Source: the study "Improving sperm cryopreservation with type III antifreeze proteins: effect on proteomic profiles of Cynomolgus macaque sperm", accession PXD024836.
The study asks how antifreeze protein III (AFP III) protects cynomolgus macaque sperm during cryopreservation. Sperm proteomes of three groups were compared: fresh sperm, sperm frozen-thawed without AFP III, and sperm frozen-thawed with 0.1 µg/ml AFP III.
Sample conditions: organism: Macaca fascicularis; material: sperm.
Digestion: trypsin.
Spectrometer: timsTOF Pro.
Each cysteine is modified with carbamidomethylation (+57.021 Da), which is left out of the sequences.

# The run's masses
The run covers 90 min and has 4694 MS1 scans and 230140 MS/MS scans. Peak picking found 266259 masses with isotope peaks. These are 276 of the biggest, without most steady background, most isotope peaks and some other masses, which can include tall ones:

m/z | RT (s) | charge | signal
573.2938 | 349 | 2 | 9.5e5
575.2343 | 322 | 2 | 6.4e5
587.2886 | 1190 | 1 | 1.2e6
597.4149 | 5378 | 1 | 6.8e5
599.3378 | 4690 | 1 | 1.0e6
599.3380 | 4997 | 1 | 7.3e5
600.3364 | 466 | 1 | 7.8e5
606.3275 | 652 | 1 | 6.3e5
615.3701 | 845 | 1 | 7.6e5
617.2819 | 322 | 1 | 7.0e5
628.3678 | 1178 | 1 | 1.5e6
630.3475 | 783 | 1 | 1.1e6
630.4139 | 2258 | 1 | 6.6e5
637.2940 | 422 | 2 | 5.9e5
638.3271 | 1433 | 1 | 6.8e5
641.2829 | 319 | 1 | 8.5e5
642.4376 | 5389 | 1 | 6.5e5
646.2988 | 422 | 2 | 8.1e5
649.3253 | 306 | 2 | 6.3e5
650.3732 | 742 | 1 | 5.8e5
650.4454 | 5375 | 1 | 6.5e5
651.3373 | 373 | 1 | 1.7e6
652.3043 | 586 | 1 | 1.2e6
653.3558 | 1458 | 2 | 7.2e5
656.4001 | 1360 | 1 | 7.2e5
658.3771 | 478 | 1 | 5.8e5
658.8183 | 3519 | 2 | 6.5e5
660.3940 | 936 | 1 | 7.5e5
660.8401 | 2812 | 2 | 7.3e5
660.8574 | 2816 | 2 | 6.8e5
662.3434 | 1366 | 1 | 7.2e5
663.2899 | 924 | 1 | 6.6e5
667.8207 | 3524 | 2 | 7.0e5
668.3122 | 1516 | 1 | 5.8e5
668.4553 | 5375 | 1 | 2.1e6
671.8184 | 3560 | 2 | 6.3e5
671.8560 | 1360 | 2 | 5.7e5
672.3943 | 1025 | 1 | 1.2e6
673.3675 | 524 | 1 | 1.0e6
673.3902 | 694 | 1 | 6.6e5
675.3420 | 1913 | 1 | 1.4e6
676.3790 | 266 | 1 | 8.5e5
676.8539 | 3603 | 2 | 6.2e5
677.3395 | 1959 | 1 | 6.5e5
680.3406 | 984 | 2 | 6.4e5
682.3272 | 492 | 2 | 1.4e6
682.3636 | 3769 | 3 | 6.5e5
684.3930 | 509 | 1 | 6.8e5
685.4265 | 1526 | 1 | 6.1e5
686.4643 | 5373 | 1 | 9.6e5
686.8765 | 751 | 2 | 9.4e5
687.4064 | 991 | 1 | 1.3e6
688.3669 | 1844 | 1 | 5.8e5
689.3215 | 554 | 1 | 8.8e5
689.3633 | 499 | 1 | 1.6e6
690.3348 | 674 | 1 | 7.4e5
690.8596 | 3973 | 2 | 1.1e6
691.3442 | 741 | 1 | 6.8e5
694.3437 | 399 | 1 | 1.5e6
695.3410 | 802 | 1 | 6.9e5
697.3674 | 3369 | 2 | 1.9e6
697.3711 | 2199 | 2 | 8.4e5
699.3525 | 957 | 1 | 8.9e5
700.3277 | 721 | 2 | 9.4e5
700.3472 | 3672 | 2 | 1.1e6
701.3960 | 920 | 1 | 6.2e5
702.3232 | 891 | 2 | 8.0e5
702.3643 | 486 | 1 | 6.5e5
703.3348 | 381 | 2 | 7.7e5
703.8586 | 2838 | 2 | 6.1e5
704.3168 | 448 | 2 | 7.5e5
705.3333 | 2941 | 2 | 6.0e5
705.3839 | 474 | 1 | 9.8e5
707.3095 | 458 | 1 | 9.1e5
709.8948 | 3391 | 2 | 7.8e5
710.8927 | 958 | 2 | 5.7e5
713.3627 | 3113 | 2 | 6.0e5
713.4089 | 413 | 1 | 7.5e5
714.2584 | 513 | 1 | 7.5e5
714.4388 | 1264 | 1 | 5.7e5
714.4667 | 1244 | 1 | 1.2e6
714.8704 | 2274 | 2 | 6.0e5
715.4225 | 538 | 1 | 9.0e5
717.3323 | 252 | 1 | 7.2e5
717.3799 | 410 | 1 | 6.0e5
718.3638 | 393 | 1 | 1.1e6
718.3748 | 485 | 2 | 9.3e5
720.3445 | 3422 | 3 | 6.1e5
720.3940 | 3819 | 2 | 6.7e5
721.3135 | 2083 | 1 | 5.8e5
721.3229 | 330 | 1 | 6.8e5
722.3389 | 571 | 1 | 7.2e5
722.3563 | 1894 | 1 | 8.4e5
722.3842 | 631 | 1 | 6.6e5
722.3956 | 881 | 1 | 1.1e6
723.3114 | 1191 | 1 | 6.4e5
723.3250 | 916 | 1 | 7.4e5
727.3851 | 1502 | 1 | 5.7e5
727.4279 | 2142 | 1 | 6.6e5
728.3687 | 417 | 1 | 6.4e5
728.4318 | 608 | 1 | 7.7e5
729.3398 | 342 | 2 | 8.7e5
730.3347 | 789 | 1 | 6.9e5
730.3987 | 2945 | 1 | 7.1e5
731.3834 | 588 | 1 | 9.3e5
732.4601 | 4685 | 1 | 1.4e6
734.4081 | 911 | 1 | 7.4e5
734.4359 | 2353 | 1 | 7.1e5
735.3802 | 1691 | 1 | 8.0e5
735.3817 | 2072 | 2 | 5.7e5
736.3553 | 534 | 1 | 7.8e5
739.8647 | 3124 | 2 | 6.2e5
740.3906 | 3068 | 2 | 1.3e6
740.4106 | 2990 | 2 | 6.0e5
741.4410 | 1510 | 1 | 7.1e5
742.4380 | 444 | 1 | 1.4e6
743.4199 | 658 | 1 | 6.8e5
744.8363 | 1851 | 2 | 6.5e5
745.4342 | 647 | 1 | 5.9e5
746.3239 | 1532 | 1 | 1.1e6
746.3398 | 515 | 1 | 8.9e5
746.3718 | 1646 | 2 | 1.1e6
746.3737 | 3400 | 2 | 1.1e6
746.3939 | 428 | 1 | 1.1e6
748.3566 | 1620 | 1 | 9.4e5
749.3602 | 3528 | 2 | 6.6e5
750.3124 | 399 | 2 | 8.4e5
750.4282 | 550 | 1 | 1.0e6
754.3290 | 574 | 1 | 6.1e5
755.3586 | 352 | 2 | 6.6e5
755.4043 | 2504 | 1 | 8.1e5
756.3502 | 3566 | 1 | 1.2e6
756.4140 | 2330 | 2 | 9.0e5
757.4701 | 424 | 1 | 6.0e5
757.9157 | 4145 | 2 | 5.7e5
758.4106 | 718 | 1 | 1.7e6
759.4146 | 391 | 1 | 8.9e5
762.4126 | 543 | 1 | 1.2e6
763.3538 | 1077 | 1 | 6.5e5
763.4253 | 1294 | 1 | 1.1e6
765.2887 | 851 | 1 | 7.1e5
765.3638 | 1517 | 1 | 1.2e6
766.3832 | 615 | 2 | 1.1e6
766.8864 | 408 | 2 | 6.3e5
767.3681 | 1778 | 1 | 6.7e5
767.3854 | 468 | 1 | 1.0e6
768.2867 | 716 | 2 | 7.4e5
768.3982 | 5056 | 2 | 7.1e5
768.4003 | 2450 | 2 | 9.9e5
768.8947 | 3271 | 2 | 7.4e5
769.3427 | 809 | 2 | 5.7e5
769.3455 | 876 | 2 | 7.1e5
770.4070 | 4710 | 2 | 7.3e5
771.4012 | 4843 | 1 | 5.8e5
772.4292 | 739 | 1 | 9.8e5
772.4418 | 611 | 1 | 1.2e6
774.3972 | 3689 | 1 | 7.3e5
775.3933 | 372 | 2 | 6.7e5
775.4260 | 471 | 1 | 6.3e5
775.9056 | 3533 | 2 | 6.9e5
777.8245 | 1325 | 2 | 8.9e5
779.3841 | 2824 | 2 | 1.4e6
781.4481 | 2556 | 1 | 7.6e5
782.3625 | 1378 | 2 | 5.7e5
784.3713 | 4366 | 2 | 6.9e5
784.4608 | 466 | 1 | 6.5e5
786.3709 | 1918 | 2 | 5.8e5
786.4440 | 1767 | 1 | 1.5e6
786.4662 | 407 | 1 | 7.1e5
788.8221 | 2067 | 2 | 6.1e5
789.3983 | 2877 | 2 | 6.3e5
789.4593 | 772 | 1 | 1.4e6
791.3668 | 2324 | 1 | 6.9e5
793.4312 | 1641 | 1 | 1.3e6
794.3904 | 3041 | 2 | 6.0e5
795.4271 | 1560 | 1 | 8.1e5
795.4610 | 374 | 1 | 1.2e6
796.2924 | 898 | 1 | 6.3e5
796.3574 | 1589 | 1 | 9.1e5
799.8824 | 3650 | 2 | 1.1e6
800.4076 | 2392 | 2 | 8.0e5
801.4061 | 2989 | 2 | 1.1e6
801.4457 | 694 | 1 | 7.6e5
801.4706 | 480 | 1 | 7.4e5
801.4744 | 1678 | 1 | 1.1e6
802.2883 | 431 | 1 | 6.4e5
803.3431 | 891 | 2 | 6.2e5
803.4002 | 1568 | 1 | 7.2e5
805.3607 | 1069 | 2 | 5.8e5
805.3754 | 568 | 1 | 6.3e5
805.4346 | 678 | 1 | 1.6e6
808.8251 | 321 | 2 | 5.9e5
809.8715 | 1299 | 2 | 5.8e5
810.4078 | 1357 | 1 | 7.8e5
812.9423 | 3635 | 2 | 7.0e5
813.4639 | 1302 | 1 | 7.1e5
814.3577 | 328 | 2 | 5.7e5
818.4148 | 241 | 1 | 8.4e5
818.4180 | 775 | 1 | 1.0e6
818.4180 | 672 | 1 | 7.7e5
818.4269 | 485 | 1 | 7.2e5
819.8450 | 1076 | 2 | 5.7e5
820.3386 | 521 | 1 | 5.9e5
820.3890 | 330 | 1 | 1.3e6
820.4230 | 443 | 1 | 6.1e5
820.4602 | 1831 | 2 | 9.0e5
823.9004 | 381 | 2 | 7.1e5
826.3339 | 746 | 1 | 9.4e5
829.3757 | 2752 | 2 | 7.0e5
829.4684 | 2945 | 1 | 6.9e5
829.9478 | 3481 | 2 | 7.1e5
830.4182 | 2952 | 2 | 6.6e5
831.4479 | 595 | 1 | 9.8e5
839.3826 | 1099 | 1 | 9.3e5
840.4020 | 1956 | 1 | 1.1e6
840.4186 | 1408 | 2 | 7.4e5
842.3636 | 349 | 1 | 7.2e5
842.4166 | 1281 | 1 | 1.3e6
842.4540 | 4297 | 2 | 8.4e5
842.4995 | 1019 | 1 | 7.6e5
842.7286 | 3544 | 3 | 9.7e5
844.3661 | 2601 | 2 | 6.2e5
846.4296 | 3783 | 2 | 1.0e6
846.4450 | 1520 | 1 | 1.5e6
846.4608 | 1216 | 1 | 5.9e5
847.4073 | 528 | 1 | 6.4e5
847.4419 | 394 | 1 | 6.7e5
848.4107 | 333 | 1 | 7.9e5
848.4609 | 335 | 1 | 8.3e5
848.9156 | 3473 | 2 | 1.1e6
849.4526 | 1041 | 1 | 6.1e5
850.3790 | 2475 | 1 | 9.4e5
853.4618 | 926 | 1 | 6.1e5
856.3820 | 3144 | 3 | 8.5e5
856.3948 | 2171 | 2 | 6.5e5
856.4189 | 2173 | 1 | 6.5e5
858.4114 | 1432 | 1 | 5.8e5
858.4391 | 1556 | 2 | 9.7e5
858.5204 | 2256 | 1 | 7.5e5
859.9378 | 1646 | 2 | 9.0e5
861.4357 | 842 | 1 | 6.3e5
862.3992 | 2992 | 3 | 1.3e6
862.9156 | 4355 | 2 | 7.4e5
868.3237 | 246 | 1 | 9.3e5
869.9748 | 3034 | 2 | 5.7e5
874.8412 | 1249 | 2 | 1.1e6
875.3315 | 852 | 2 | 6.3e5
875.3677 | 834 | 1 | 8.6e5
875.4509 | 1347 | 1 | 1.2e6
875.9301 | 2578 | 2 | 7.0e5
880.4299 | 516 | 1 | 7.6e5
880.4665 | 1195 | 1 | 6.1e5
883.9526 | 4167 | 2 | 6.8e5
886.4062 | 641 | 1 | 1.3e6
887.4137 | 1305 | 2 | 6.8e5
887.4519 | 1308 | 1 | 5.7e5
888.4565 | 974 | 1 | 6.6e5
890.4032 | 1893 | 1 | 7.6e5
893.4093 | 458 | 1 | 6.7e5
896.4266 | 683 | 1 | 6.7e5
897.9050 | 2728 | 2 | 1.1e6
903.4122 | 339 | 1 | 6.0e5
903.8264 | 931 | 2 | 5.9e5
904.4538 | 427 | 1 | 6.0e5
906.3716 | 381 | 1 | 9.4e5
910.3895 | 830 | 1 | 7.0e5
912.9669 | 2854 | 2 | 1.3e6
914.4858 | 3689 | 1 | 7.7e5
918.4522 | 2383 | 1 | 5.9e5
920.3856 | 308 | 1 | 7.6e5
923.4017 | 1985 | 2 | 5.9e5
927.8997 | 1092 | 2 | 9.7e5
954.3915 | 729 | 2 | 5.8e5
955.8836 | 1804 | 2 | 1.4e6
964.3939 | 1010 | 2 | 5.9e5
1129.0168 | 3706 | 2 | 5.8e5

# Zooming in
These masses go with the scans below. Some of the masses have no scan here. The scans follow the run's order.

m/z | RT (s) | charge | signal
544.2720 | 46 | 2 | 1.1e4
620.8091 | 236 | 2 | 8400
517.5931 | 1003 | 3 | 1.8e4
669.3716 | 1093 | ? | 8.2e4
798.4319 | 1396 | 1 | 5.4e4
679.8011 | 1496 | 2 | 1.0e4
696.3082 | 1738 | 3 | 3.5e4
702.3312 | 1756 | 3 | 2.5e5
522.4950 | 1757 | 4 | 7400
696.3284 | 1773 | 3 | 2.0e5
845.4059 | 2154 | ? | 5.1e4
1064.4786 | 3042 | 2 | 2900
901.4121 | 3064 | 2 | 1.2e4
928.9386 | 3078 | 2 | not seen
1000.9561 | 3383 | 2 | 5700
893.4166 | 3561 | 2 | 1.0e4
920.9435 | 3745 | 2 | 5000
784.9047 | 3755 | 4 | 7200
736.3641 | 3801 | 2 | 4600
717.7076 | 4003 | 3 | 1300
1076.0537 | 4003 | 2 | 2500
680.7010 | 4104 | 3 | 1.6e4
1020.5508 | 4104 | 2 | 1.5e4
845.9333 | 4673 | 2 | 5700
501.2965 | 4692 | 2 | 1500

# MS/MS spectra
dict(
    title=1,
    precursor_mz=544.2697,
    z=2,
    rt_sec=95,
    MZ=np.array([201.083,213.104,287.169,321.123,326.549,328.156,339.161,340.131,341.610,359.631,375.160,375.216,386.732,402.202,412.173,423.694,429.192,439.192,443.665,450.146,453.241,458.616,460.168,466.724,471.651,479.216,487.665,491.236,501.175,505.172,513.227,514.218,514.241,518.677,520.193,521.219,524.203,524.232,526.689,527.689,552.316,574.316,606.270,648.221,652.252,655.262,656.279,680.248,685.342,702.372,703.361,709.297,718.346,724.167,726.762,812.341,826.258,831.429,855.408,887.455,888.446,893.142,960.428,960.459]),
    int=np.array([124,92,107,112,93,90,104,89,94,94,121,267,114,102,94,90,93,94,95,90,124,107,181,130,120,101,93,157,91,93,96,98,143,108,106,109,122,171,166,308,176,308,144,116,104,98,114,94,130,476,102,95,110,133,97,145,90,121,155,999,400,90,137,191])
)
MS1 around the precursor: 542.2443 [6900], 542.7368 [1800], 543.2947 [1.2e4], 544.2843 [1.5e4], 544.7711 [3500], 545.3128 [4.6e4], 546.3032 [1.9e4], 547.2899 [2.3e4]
Interpreted peaks: {"y5": 574.316, "y6 +Q": 702.372, "y8 +GQ": 887.455, "b5": 514.218, "y6-NH3": 685.342}
Ranking:
- AEGQQAQVEK [tentative, 55%]

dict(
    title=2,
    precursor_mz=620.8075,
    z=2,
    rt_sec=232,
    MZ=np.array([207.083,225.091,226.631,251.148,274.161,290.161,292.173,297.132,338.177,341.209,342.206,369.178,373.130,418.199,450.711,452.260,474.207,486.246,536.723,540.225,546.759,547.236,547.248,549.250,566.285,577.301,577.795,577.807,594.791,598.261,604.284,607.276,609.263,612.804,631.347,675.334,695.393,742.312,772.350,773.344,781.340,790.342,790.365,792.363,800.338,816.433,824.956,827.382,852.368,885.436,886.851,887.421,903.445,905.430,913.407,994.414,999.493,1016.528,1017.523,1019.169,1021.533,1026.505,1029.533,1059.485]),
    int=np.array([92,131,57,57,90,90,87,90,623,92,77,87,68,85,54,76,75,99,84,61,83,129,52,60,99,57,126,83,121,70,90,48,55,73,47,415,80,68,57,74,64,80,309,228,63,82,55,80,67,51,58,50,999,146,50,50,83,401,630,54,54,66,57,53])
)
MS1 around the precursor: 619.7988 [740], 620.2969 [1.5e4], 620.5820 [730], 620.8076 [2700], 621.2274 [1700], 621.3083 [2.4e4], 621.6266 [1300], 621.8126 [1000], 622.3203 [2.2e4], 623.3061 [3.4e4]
Interpreted peaks: {"y3 +ENR": 418.199, "y4 +E": 547.248, "y5 +K": 675.334, "y6 +D": 790.365, "y7 +I": 903.445, "y8 +I": 1016.528, "y9^2+ +H": 577.301, "b3 +SHI": 338.177, "b5 +ID": 566.285, "y6-H2O": 772.350, "y6-NH3": 773.344, "y7-H2O": 885.436, "y8-NH3": 999.493, "b2-H2O": 207.083, "HI internal": 251.148, "EEN internal": 373.130}
Ranking:
- SHIIDKEENR [confident, 99%]

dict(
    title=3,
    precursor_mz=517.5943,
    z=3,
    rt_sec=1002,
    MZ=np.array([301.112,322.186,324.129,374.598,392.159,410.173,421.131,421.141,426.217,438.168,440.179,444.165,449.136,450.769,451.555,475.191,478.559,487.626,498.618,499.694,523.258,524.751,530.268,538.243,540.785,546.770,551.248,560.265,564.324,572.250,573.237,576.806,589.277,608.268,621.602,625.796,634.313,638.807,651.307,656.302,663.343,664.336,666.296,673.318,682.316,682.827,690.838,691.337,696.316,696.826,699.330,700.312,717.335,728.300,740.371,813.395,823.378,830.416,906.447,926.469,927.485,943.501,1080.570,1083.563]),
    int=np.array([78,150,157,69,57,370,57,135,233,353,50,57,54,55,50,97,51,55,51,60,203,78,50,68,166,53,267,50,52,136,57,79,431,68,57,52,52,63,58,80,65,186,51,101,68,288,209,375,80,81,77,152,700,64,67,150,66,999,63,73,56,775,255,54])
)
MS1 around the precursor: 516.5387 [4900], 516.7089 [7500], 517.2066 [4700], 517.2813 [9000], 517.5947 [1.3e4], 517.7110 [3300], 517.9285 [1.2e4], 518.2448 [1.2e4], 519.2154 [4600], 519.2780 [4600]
Interpreted peaks: {"y3 +NHR": 426.217, "y4 +Y": 589.277, "y5 +Q": 717.335, "y6 +L": 830.416, "y7 +L": 943.501, "y8 +H": 1080.570, "y8^2+": 540.785, "y11^2+ +NDA": 690.838, "y12^2+ +V": 740.371, "b6": 608.268, "y4-NH3": 572.250, "y5-NH3": 700.312, "y6-NH3": 813.395, "y7-NH3": 926.469, "y11-NH3^2+": 682.316, "NDA internal": 301.112, "AHL internal": 322.186, "DAH internal": 324.129, "NDAH internal": 438.168}
Ranking:
- AVNDAHLLQYNHR [confident, 99%]

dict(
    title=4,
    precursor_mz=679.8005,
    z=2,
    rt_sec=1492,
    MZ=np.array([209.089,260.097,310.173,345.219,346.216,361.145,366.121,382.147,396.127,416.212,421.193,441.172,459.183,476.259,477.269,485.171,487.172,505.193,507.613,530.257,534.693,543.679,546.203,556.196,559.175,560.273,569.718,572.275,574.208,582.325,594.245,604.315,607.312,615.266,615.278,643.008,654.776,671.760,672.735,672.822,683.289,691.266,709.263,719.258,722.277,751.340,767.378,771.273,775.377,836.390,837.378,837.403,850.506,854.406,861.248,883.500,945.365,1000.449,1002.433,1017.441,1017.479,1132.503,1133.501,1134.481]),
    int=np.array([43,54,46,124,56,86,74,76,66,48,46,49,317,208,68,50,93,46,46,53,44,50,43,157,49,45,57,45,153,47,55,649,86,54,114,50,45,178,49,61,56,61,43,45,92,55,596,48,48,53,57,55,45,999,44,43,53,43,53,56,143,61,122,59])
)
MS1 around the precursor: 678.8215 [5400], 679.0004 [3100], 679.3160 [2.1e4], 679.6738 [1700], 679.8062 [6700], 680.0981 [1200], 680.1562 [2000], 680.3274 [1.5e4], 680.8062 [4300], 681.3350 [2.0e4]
Interpreted peaks: {"y3 +AVR": 345.219, "y4 +M": 476.259, "y5 +Q": 604.315, "y6 +Y": 767.378, "y7 +S": 854.406, "y8 +Y": 1017.479, "y9 +D": 1132.503, "y10^2+ +P": 615.278, "b4": 505.193, "y7-H2O": 836.390, "y7-NH3": 837.403, "y8-NH3": 1000.449, "b2-H2O": 209.089, "b4-H2O": 487.172, "b5-H2O": 574.208}
Ranking:
- EPDYSYQMAVR [confident, 99%]

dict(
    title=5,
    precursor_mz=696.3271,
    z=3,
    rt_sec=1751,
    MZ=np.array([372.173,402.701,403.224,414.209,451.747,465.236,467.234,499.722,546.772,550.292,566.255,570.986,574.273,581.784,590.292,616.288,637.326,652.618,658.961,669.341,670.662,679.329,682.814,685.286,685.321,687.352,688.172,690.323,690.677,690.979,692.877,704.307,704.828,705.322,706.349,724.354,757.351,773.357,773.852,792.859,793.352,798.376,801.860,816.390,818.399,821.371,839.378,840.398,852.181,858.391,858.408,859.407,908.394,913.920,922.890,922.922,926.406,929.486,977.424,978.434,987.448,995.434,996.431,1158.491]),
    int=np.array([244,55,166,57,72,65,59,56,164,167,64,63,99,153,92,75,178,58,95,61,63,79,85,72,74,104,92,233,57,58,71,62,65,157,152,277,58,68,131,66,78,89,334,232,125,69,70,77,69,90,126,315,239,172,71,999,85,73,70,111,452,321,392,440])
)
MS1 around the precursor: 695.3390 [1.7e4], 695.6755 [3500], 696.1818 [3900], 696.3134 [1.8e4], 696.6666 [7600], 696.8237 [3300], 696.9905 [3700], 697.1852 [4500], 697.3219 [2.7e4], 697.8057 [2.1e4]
Interpreted peaks: {"y3 +EVR": 403.224, "y4 +F": 550.292, "y5 +S": 637.326, "y6 +S": 724.354, "y7 +D": 839.378, "y8 +S(-18.01)": 908.394, "y9 +S": 995.434, "y10 +Y": 1158.491, "y12^2+ +HI": 704.828, "y13^2+ +H": 773.357, "y14^2+ +G": 801.860, "y15^2+ +L": 858.408, "y16^2+ +E": 922.922, "y17^2+ +E": 987.448, "b3 +LEE": 372.173, "b6 +LGH": 679.329, "b7 +H": 816.390, "b8 +I": 929.486, "b8^2+": 465.236, "b9^2+ +Y": 546.772, "b10^2+ +S": 590.292, "y6-H2O": 706.349, "y7-H2O": 821.371, "y9-H2O": 977.424, "y14-H2O^2+": 792.859, "y14-NH3^2+": 793.352, "y16-H2O^2+": 913.920, "y17-H2O^2+": 978.434, "b7-H2O": 798.376, "p-H2O^3+": 690.323, "HIY internal": 414.209, "y9 13C": 996.431}
Ranking:
- LEELGHHIYSS(-18.01)DSSFEVR [tentative, 50%]
- LEELGHHIYSSD(-18.01)SSFEVR [doubtful, 20%]
- LEELGHHIYS(-18.01)SDSSFEVR [doubtful, 15%]

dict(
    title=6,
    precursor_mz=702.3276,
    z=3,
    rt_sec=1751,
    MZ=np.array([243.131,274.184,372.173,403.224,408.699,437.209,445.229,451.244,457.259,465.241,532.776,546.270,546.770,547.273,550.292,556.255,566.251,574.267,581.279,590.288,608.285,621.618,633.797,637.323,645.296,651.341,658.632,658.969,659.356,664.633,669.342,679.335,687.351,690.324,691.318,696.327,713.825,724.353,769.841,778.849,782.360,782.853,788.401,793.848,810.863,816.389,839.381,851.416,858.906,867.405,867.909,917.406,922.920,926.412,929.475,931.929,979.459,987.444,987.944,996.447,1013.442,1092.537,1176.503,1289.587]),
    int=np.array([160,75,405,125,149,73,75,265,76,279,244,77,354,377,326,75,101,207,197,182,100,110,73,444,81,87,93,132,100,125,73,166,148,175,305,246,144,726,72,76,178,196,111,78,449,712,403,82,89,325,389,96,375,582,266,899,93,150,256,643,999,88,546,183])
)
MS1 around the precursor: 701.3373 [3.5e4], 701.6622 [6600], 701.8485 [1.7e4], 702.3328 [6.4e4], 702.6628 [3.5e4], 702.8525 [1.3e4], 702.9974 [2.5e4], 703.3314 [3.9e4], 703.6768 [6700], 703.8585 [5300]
Interpreted peaks: {"y2 +VR": 274.184, "y3 +E": 403.224, "y4 +F": 550.292, "y5 +S": 637.323, "y6 +S": 724.353, "y7 +D": 839.381, "y8 +S": 926.412, "y9 +S": 1013.442, "y10 +Y": 1176.503, "y11 +I": 1289.587, "y11^2+": 645.296, "y12^2+ +H": 713.825, "y13^2+ +H": 782.360, "y14^2+ +G": 810.863, "y15^2+ +L": 867.405, "y16^2+ +E": 931.929, "y16^3+": 621.618, "y17^2+ +E": 996.447, "y17^3+": 664.633, "b2 +LE": 243.131, "b3 +E": 372.173, "b6 +LGH": 679.335, "b7 +H": 816.389, "b7^2+": 408.699, "b8 +I": 929.475, "b8^2+": 465.241, "b9 +Y": 1092.537, "b9^2+": 546.770, "b10^2+ +S": 590.288, "b11^2+ +S": 633.797, "b12^2+ +D": 691.318, "y16-H2O^2+": 922.920, "y17-H2O^2+": 987.444, "b10-H2O^2+": 581.279, "a6": 651.341, "a7": 788.401, "p-H2O^3+": 696.327, "ELGH internal": 437.209, "LGHH internal": 445.229, "b9^2+ 13C": 547.273, "y15^2+ 13C": 867.909, "y17-H2O^2+ 13C": 987.944}
Ranking:
- LEELGHHIYSSDSSFEVR [confident, 99%]

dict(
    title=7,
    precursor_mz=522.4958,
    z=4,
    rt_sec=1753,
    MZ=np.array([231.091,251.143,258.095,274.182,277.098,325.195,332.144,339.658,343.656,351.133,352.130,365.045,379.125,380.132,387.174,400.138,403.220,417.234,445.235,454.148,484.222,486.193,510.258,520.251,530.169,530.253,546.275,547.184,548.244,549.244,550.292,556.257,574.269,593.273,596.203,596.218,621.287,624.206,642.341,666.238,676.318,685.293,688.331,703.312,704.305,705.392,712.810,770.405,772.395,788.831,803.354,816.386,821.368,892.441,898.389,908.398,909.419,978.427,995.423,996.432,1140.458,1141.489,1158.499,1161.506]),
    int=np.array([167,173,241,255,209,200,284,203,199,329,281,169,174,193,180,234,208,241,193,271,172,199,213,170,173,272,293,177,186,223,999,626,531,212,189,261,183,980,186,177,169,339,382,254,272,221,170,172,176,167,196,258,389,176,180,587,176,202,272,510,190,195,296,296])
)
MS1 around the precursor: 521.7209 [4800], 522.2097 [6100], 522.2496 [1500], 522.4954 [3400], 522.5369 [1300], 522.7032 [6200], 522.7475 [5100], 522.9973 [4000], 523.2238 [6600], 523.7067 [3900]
Interpreted peaks: {"y2 +VR": 274.182, "y3 +E": 403.220, "y4 +F": 550.292, "y7 +DSS(-18.01)": 821.368, "y8 +S": 908.398, "y9 +S": 995.423, "y10 +Y": 1158.499, "b7": 816.386, "y6-H2O": 688.331, "y7-H2O": 803.354, "y17-H2O^2+": 978.427, "b16-H2O^2+": 898.389, "GHH internal": 332.144}
Ranking:
- LEELGHHIYSSDSS(-18.01)FEVR [doubtful, 15%]
- LEELGHHIYSSDS(-18.01)SFEVR [doubtful, 15%]

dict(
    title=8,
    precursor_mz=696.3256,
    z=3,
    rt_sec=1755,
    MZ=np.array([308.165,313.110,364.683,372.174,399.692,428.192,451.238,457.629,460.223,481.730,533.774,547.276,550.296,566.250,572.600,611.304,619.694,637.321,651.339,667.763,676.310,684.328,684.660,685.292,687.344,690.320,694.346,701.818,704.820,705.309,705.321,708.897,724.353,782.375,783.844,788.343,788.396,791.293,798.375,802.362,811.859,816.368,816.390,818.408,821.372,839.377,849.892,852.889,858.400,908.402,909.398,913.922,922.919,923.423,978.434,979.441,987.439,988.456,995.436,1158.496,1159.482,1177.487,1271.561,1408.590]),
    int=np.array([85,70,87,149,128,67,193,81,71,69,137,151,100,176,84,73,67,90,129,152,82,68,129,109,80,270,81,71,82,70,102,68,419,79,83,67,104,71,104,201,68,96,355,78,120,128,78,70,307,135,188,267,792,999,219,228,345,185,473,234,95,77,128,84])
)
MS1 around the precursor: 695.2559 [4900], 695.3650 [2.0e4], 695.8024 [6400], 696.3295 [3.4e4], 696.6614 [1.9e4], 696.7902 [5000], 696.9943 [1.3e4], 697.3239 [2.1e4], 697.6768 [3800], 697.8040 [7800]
Against scan 6, the neutral mass is about 18.01 Da lighter. Shared peaks include that scan's b3, b7, y4, y5, y6 and y7. Moved by the same mass, divided by the ion's charge: scan 6's y8 to 908.402, y9 to 995.436, y10 to 1158.496, y11 to 1271.561, y12^2+ to 704.820.
Interpreted peaks: {"y4": 550.296, "y5 +S": 637.321, "y6 +S": 724.353, "y7 +D": 839.377, "y8 +S(-18.01)": 908.402, "y9 +S": 995.436, "y10 +Y": 1158.496, "y11 +I": 1271.561, "y12^2+ +H": 704.820, "y15^2+ +LGH": 858.400, "y15^3+": 572.600, "y16^2+ +E": 922.919, "y17^2+ +E": 987.439, "b3 +LEE": 372.174, "b7": 816.390, "y7-H2O": 821.372, "y15-NH3^2+": 849.892, "y16-H2O^2+": 913.922, "y17-H2O^2+": 978.434, "b7-H2O": 798.375, "b7-H2O^2+": 399.692, "a7": 788.396, "p-H2O^3+": 690.320, "y12^2+ 13C": 705.321, "y16^2+ 13C": 923.423}
Ranking:
- LEELGHHIYSS(-18.01)DSSFEVR [tentative, 60%]
- LEELGHHIYSSD(-18.01)SSFEVR [doubtful, 20%]
- LEELGHHIYS(-18.01)SDSSFEVR [doubtful, 5%]

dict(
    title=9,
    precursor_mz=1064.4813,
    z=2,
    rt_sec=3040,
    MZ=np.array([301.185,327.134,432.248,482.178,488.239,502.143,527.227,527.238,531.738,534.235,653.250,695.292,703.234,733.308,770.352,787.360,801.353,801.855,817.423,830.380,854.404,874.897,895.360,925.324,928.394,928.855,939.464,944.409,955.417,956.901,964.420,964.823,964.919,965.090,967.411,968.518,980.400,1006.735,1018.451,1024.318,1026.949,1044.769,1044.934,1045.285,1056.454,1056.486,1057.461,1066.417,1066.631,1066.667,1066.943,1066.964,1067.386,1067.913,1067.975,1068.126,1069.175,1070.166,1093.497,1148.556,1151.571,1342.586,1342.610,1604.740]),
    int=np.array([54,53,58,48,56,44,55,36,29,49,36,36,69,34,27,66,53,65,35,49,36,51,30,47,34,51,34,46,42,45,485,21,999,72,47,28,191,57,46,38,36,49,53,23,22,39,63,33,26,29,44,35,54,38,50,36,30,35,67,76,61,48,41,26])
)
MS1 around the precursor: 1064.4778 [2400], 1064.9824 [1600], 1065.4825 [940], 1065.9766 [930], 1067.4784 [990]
Interpreted peaks: {"y4": 432.248, "y9": 980.400, "y10 +L": 1093.497, "y14^2+": 801.353, "y17^2+ +PND": 964.420, "b5": 527.238, "b7 +PY": 787.360, "b10 +TFL": 1148.556, "y17-H2O^2+": 955.417, "b9-NH3": 1018.451, "y14^2+ 13C": 801.855, "y17^2+ 13C": 964.919}
Ranking:
- TVPNDPYTFLSCGEDGTVR [fairly confident, 90%]

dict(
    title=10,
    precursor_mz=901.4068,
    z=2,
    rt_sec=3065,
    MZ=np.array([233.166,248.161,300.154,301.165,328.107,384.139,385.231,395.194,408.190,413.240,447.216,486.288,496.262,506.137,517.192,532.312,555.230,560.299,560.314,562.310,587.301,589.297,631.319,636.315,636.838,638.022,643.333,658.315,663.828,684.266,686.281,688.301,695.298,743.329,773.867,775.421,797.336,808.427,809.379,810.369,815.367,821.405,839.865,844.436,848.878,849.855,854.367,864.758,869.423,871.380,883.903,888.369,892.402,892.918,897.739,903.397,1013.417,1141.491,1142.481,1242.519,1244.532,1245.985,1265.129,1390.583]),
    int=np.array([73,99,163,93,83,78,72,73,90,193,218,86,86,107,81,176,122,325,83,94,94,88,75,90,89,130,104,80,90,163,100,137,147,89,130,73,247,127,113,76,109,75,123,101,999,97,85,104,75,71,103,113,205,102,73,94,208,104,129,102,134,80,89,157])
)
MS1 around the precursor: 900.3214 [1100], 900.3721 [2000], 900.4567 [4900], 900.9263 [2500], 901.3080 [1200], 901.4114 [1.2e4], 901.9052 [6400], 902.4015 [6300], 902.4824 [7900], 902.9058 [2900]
Interpreted peaks: {"y2 +TK": 248.161, "y3 +C": 408.190, "y4 +M(+15.99)": 555.230, "y5 +E": 684.266, "y8 +DTL": 1013.417, "y9 +Q": 1141.491, "y10 +T": 1242.519, "y11^2+ +F": 695.298, "b3 +ALD": 300.154, "b4 +L": 413.240, "b5 +F": 560.314, "y12-NH3^2+": 743.329, "b6-H2O": 643.333, "a5": 532.312, "p-CH4SO^2+": 869.423, "p-H2O^2+": 892.402, "p-NH3^2+": 892.918}
Ranking:
- ALDLFTQDTLEM(+15.99)CTK [confident, 99%]

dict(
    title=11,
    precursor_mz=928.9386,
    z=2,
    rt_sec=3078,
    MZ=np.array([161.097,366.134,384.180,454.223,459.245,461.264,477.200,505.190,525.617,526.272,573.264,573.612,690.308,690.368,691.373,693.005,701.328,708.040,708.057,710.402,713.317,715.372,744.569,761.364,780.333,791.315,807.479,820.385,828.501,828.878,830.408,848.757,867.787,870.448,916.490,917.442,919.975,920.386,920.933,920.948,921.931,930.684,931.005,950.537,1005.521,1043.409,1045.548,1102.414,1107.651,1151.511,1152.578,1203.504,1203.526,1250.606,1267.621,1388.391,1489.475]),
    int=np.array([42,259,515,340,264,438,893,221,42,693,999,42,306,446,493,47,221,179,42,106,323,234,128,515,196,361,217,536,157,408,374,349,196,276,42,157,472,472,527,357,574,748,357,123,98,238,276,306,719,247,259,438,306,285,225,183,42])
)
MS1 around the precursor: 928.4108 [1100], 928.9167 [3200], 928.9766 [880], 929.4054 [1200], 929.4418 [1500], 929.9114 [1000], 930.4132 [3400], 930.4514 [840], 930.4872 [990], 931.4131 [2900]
Interpreted peaks: {"y4": 461.264, "y6 +TQ": 690.368, "y9 +DSI": 1005.521, "y10 +F": 1152.578, "y11 +D": 1267.621, "y14^2+ +M(+15.99)EI": 828.878, "b4": 477.200, "y11-NH3": 1250.606, "y14-NH3^2+": 820.385}
Ranking:
- SLM(+15.99)EIDFDSITQSQVK [fairly confident, 90%]

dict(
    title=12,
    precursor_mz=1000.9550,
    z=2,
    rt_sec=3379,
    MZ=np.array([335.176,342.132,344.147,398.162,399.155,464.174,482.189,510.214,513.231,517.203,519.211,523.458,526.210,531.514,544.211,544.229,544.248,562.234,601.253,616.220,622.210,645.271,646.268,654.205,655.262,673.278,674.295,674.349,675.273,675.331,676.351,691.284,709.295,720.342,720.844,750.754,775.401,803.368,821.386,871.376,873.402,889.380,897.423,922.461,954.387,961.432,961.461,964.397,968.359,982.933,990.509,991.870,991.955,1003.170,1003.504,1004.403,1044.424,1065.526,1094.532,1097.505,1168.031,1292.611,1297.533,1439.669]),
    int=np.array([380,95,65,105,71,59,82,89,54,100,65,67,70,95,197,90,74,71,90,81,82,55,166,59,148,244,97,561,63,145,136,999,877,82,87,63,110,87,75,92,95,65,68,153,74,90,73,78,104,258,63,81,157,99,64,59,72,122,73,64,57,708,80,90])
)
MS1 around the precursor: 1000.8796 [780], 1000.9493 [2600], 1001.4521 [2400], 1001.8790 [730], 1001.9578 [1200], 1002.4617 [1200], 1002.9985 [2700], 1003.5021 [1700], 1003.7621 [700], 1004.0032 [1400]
Interpreted peaks: {"y3 +GMK": 335.176, "y6 +PEI": 674.349, "y7 +T": 775.401, "y8 +F": 922.461, "y10 +GD": 1094.532, "y12 +PT": 1292.611, "y13 +F": 1439.669, "y13^2+": 720.342, "y15^2+ +TT": 821.386, "b5": 562.234, "b6 +F": 709.295, "b3-H2O": 342.132, "b5-H2O": 544.229, "b6-H2O": 691.284, "b8-H2O": 889.380, "p-H2O^2+": 991.955, "y13^2+ 13C": 720.844}
Ranking:
- EETTTFPTGDFTPEIGMK [fairly confident, 90%]

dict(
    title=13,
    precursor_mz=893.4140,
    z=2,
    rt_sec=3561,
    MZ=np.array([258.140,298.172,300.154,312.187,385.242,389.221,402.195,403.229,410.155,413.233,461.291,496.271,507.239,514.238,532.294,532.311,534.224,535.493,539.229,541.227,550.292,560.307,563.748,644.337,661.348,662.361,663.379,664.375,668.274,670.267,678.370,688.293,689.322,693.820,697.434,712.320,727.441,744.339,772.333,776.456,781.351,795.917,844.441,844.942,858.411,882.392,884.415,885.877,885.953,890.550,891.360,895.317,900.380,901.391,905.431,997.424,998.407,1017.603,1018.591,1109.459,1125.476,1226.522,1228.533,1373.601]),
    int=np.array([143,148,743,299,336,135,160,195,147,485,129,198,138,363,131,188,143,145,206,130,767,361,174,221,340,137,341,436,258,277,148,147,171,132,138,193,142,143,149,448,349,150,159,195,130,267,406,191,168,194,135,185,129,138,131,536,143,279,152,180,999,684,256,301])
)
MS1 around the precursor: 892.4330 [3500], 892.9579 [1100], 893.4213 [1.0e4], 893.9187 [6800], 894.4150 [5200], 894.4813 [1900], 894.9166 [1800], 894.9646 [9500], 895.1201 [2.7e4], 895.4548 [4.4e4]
Compared with scan 10, the neutral mass is about 15.99 Da lighter. The peaks in common include scan 10's b3, b4 and b5. Shifted by that mass: scan 10's y5 to 668.274, y8 to 997.424, y10 to 1226.522.
Interpreted peaks: {"y4": 539.229, "y5 +E": 668.274, "y6 +L": 781.351, "y7 +T": 882.392, "y8 +D": 997.424, "y9 +Q": 1125.476, "y10 +T": 1226.522, "y11 +F": 1373.601, "b3 +ALD": 300.154, "b4 +L": 413.233, "b5 +F": 560.307, "b6 +T": 661.348, "a4": 385.242, "a5": 532.311, "p-H2O^2+": 884.415}
Ranking:
- ALDLFTQDTLEMCTK [confident, 99%]

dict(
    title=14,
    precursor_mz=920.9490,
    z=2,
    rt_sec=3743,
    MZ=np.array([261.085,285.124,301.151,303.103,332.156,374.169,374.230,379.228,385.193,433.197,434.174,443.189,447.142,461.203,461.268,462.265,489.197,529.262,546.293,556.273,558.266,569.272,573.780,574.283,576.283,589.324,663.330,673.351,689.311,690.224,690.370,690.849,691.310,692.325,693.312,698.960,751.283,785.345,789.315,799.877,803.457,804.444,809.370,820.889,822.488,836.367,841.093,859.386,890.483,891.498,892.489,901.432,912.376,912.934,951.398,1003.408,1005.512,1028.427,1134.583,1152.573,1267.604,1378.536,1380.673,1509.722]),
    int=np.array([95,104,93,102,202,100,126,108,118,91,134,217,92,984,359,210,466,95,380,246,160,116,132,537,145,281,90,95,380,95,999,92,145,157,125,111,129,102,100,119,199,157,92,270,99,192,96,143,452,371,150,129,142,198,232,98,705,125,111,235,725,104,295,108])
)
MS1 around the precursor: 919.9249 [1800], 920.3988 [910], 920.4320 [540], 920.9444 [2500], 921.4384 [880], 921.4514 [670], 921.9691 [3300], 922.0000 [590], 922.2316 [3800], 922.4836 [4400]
Against scan 11, the neutral mass is about 15.98 Da lighter. The peaks in common include that scan's y4, y6, y9, y10 and y11. Moved by the same mass, divided by the ion's charge: that scan's y14^2+ to 820.889.
Interpreted peaks: {"y3 +QVK": 374.230, "y4 +S": 461.268, "y5 +Q": 589.324, "y6 +T": 690.370, "y7 +I": 803.457, "y8 +S": 890.483, "y9 +D": 1005.512, "y10 +F": 1152.573, "y11 +D": 1267.604, "y12 +I": 1380.673, "y12^2+": 690.849, "y13 +E": 1509.722, "y14^2+ +M": 820.889, "b3 +SLM": 332.156, "b4 +E": 461.203, "b5 +I": 574.283, "b6 +D": 689.311, "b7 +F": 836.367, "b8 +D": 951.398, "y6-NH3": 673.351, "y10-H2O": 1134.583, "b4-H2O": 443.189, "b5-H2O": 556.273, "a5": 546.293, "ME internal": 261.085, "LME internal": 374.169, "MEID internal": 489.197}
Ranking:
- SLMEIDFDSITQSQVK [confident, 99%]

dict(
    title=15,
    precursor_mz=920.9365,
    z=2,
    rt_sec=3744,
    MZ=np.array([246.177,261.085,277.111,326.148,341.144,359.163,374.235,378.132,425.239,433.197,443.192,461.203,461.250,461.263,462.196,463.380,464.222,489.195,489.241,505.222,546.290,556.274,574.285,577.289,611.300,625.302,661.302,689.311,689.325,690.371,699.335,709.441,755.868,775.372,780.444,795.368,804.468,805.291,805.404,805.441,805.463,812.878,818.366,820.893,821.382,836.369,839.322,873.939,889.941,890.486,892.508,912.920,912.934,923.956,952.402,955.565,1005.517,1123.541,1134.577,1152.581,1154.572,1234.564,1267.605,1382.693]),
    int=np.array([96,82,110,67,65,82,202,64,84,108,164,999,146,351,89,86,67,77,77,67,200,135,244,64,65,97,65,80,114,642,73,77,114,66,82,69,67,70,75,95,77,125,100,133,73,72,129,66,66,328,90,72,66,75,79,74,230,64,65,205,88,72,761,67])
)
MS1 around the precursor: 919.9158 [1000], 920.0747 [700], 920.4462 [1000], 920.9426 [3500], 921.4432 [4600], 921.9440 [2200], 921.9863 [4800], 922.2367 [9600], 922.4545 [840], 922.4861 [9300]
The same precursor as scan 14 and at about the same time. Recurring here: scan 14's y3, y4, y6, y8, y9, y10, y11 and y14^2+.
Interpreted peaks: {"y2 +VK": 246.177, "y3 +Q": 374.235, "y4 +S": 461.263, "y6 +TQ": 690.371, "y8 +SI": 890.486, "y9 +D": 1005.517, "y10 +F": 1152.581, "y11 +D": 1267.605, "y14^2+ +MEI": 820.893, "b4": 461.203, "b5 +I": 574.285, "b6 +D": 689.311, "b7 +F": 836.369, "y10-H2O": 1134.577, "y11-H2O^2+": 625.302, "b4-H2O": 443.192, "b5-H2O": 556.274, "b7-H2O": 818.366, "b11-H2O": 1234.564, "a5": 546.290, "ME internal": 261.085, "MEID internal": 489.195, "EIDF internal": 505.222}
Ranking:
- SLMEIDFDSITQSQVK [fairly confident, 90%]

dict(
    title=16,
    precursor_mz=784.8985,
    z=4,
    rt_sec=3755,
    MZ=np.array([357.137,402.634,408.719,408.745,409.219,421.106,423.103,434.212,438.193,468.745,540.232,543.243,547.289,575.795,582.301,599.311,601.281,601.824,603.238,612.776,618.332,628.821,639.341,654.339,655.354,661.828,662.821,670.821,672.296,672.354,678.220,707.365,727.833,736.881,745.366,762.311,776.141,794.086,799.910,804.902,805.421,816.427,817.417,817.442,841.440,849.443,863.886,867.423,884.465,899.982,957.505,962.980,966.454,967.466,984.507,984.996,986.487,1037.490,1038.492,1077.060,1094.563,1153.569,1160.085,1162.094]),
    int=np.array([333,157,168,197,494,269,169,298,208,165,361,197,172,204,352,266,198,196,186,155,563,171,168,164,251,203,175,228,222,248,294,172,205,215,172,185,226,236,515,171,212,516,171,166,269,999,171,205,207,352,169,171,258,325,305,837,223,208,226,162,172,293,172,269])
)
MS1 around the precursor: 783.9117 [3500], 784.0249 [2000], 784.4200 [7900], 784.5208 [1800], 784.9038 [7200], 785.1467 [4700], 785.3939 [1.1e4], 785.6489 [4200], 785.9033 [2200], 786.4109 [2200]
Interpreted peaks: {"y4": 434.212, "y6 +AI": 618.332, "y8 +PT": 816.427, "y8^2+": 408.719, "y15^2+": 799.910, "y16^2+ +V": 849.443, "y19^2+ +GDV": 984.996, "y21^2+ +AI": 1077.060, "b13^2+": 670.821, "b4-H2O": 357.137, "b9-H2O": 966.454, "b10-H2O": 1037.490, "b11-H2O^2+": 575.795, "PHIYA internal": 582.301, "b10-H2O 13C": 1038.492}
Ranking:
- EGTSVPHIYAIGDVVEGRPELTPTAIMAGR [fairly confident, 90%]

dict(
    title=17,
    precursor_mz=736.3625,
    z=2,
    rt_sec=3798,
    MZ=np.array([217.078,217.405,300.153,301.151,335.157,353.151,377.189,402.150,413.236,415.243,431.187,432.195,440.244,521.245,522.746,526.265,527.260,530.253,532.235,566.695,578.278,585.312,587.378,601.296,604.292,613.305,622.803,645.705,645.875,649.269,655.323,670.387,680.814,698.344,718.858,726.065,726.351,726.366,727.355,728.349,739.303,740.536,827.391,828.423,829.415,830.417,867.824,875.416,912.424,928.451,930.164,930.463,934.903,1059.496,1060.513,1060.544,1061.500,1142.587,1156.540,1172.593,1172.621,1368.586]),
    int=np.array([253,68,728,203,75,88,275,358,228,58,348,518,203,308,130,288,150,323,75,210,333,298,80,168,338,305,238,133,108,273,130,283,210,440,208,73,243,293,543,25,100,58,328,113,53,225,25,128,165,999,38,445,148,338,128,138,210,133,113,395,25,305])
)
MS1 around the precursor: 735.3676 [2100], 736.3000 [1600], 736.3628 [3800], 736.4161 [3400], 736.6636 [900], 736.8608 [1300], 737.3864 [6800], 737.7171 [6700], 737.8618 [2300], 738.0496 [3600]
Interpreted peaks: {"y3 +HQR": 440.244, "y4 +S": 527.260, "y5 +Q": 655.323, "y6 +A": 726.366, "y8 +TT": 928.451, "y9 +M": 1059.496, "y9^2+": 530.253, "y10 +I": 1172.593, "b3 +IDA": 300.153, "b4 +I": 413.236, "y9-H2O^2+": 521.245, "y10-NH3^2+": 578.278, "y11-H2O^2+": 613.305, "b5-H2O": 526.265, "b7-H2O": 728.349, "p-H2O^2+": 727.355, "TAQ internal": 301.151}
Ranking:
- IDAIMTTAQSHQR [confident, 99%]

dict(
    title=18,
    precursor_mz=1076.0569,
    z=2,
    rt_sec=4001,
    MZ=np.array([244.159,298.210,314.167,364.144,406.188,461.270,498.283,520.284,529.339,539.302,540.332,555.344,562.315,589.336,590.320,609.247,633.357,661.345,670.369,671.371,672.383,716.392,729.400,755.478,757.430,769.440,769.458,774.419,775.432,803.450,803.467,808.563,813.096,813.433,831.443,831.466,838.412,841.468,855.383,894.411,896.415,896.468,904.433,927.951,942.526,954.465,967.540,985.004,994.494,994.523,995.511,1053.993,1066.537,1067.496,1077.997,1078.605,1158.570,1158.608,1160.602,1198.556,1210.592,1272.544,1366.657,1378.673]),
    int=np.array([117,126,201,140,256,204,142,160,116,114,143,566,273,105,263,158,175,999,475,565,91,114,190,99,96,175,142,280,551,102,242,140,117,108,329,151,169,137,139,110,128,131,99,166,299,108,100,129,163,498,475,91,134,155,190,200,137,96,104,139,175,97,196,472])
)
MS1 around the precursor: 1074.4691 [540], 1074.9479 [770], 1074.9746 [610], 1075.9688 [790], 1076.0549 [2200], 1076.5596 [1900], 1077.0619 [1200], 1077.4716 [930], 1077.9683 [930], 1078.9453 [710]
Interpreted peaks: {"y2 +PK": 244.159, "y5 +PTL": 555.344, "y6 +D": 670.369, "y7 +V": 769.440, "b3 +ALL": 298.210, "b4 +Y": 461.270, "b5 +E": 590.320, "b6 +A": 661.345, "b7 +I": 774.419, "b8 +G": 831.466, "b9 +Y": 994.523, "b11 +SE": 1210.592, "b8-H2O": 813.433, "a6": 633.357, "EAI internal": 314.167}
Ranking:
- ALLYEAIGYSETAVDPTLPK [confident, 99%]

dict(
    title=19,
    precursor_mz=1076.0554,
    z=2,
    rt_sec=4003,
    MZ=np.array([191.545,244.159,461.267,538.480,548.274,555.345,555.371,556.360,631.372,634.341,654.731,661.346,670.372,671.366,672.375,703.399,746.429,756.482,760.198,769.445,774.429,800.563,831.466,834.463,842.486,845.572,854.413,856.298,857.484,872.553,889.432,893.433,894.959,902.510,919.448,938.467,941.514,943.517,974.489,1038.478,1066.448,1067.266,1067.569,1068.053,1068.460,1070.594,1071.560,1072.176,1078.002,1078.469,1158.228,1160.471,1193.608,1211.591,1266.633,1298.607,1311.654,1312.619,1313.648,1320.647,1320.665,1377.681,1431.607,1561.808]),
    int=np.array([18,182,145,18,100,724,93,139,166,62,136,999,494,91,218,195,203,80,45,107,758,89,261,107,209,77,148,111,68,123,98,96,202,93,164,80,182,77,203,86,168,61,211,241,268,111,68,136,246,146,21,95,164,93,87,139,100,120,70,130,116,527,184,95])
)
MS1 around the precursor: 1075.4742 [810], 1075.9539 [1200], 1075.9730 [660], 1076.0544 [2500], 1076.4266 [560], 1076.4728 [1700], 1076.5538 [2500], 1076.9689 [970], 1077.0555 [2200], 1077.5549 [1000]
The same precursor as scan 18 and at about the same time. Shared peaks include that scan's b4, b6, b7, b8, y5, y6 and y7.
Interpreted peaks: {"y5": 555.345, "y6 +D": 670.372, "y7 +V": 769.445, "y9 +TA": 941.514, "y10 +E": 1070.594, "y12 +YS": 1320.665, "y13 +G": 1377.681, "y15 +AI": 1561.808, "b4": 461.267, "b6 +EA": 661.346, "b7 +I": 774.429, "b8 +G": 831.466, "b12": 1311.654, "p-NH3^2+": 1067.569}
Ranking:
- ALLYEAIGYSETAVDPTLPK [confident, 99%]

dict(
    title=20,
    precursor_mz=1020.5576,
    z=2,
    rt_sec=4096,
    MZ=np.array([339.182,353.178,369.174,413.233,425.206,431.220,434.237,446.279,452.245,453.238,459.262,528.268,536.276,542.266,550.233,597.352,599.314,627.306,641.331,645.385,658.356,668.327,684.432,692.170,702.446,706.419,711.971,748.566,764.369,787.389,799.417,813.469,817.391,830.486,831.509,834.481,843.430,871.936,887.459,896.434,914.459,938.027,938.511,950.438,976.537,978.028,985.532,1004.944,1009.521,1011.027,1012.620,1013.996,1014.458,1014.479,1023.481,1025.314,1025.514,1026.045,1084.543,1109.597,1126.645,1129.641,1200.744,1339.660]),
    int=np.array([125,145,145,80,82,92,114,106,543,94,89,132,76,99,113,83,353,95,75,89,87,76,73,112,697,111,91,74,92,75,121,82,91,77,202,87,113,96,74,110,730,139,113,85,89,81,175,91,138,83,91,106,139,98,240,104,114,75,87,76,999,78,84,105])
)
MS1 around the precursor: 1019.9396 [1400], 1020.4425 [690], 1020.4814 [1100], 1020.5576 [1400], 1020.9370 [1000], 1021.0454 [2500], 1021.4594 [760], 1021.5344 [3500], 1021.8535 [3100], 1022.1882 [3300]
Interpreted peaks: {"y6": 702.446, "y10": 1126.645, "b4": 353.178, "b5 +V": 452.245, "b6 +F": 599.314, "b9 +SEV": 914.459, "y7-NH3": 813.469, "b5-H2O": 434.237, "b7-H2O": 668.327, "b9-H2O": 896.434, "PQAQ internal": 425.206, "PSVF internal": 431.220}
Ranking:
- APPSVFSEVPQAQPVLVFK [fairly confident, 90%]

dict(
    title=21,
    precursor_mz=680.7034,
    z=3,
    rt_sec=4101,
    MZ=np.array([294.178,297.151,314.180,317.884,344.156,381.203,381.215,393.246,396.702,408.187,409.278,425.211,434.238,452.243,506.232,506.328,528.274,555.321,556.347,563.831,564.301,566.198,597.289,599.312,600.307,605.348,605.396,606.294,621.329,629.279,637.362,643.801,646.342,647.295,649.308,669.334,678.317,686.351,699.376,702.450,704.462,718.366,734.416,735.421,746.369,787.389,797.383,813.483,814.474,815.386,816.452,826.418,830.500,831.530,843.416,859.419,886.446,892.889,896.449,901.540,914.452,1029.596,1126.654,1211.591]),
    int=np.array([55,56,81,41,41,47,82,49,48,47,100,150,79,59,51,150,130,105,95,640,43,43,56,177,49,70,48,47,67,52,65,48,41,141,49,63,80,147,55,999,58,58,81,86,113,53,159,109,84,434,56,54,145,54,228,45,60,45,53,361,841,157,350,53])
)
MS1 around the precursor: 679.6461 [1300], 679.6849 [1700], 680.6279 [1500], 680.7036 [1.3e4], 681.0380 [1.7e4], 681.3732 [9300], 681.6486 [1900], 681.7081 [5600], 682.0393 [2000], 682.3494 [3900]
The same neutral mass as scan 20, at another charge and at about the same time. The peaks in common include that scan's b5, b6, b9, y6 and y10.
Interpreted peaks: {"y2 +FK": 294.178, "y3 +V": 393.246, "y4 +L": 506.328, "y5 +V": 605.396, "y6 +P": 702.450, "y7 +Q": 830.500, "y8 +A": 901.540, "y9 +Q": 1029.596, "y10 +P": 1126.654, "y10^2+": 563.831, "b5": 452.243, "b6 +F": 599.312, "b7 +S": 686.351, "b8 +E": 815.386, "b9 +V": 914.452, "y7-NH3": 813.483, "y10-NH3^2+": 555.321, "b5-H2O": 434.238, "b8-H2O": 797.383, "b9-H2O": 896.449, "a8": 787.389, "PQA internal": 297.151, "PVLV internal": 409.278, "PQAQ internal": 425.211, "PPSVF internal": 528.274, "PVLVF internal": 556.347, "PQAQPV internal": 621.329, "PSVFSE internal": 647.295}
Ranking:
- APPSVFSEVPQAQPVLVFK [confident, 99%]

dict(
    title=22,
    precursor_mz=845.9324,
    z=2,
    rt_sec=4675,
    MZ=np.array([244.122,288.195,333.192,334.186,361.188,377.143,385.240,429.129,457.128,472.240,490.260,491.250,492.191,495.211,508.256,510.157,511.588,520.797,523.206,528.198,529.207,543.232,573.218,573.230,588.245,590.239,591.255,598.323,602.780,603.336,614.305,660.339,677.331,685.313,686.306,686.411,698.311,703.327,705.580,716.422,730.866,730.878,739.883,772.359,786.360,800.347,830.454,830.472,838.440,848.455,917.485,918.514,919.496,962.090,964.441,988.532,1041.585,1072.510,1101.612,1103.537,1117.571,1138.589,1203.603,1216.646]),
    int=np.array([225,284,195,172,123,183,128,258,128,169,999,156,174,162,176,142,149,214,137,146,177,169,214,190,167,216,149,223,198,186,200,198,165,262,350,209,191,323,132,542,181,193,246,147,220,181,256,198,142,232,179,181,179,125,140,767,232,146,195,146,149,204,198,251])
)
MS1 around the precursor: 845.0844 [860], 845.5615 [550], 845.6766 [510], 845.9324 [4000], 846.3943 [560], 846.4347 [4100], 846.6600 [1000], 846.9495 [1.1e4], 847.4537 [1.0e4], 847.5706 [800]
Interpreted peaks: {"y2 +IR": 288.195, "y4 +SD": 490.260, "y5 +I": 603.336, "y6 +L": 716.422, "y7 +N": 830.472, "y8 +S": 917.485, "y9 +A": 988.532, "y10 +I": 1101.612, "y11 +D": 1216.646, "b3 +VNF": 361.188, "b6 +NDI": 703.327, "y4-H2O": 472.240, "y13-NH3^2+": 730.878, "b5-NH3": 573.230, "b6-H2O": 685.313, "b6-NH3": 686.306, "a3": 333.192, "FND internal": 377.143}
Ranking:
- VNFNDIASNLISDIR [confident, 99%]

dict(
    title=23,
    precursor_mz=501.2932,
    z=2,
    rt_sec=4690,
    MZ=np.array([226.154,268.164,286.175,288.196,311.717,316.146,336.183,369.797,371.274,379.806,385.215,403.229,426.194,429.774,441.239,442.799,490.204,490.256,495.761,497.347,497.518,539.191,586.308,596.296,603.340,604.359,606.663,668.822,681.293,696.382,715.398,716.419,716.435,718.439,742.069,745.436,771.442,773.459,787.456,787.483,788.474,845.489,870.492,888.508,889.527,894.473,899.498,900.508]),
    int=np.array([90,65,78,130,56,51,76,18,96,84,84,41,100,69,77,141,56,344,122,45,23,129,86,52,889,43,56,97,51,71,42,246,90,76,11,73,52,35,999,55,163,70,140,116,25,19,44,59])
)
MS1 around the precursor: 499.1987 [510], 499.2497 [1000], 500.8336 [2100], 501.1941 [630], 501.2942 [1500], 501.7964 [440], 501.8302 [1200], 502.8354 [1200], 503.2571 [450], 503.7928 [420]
Interpreted peaks: {"y2 +LR": 288.196, "y3 +D": 403.229, "y4 +S": 490.256, "y5 +I": 603.340, "y6 +I": 716.435, "y7 +A": 787.456, "y8 +T": 888.508, "b3 +LTA": 286.175, "y3-H2O": 385.215, "y5-NH3": 586.308, "y8-H2O": 870.492, "b3-H2O": 268.164, "b7-H2O": 696.382, "ISD internal": 316.146}
Ranking:
- LTAIISDLR [fairly confident, 90%]

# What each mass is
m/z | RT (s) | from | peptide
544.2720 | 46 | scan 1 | AEGQQAQVEK (uncertain)
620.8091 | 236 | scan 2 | SHIIDKEENR
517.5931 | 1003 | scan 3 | AVNDAHLLQYNHR
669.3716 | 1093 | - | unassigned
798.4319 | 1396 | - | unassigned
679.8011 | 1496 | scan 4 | EPDYSYQMAVR
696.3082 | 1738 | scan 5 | LEELGHHIYSS(-18.01)DSSFEVR (site uncertain)
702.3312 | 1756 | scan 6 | LEELGHHIYSSDSSFEVR
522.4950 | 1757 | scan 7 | LEELGHHIYSSDSS(-18.01)FEVR (only a guess)
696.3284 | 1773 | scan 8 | LEELGHHIYSS(-18.01)DSSFEVR (site uncertain)
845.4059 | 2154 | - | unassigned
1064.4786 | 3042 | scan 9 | TVPNDPYTFLSCGEDGTVR
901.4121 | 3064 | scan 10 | ALDLFTQDTLEM(+15.99)CTK
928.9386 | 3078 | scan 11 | SLM(+15.99)EIDFDSITQSQVK
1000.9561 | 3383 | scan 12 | EETTTFPTGDFTPEIGMK
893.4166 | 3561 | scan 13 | ALDLFTQDTLEMCTK
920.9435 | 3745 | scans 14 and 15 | SLMEIDFDSITQSQVK
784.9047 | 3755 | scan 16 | EGTSVPHIYAIGDVVEGRPELTPTAIMAGR
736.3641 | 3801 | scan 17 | IDAIMTTAQSHQR
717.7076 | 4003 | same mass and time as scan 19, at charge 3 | ALLYEAIGYSETAVDPTLPK
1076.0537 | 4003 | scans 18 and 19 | ALLYEAIGYSETAVDPTLPK
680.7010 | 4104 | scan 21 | APPSVFSEVPQAQPVLVFK
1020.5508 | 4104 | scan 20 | APPSVFSEVPQAQPVLVFK
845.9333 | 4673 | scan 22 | VNFNDIASNLISDIR
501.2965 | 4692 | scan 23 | LTAIISDLR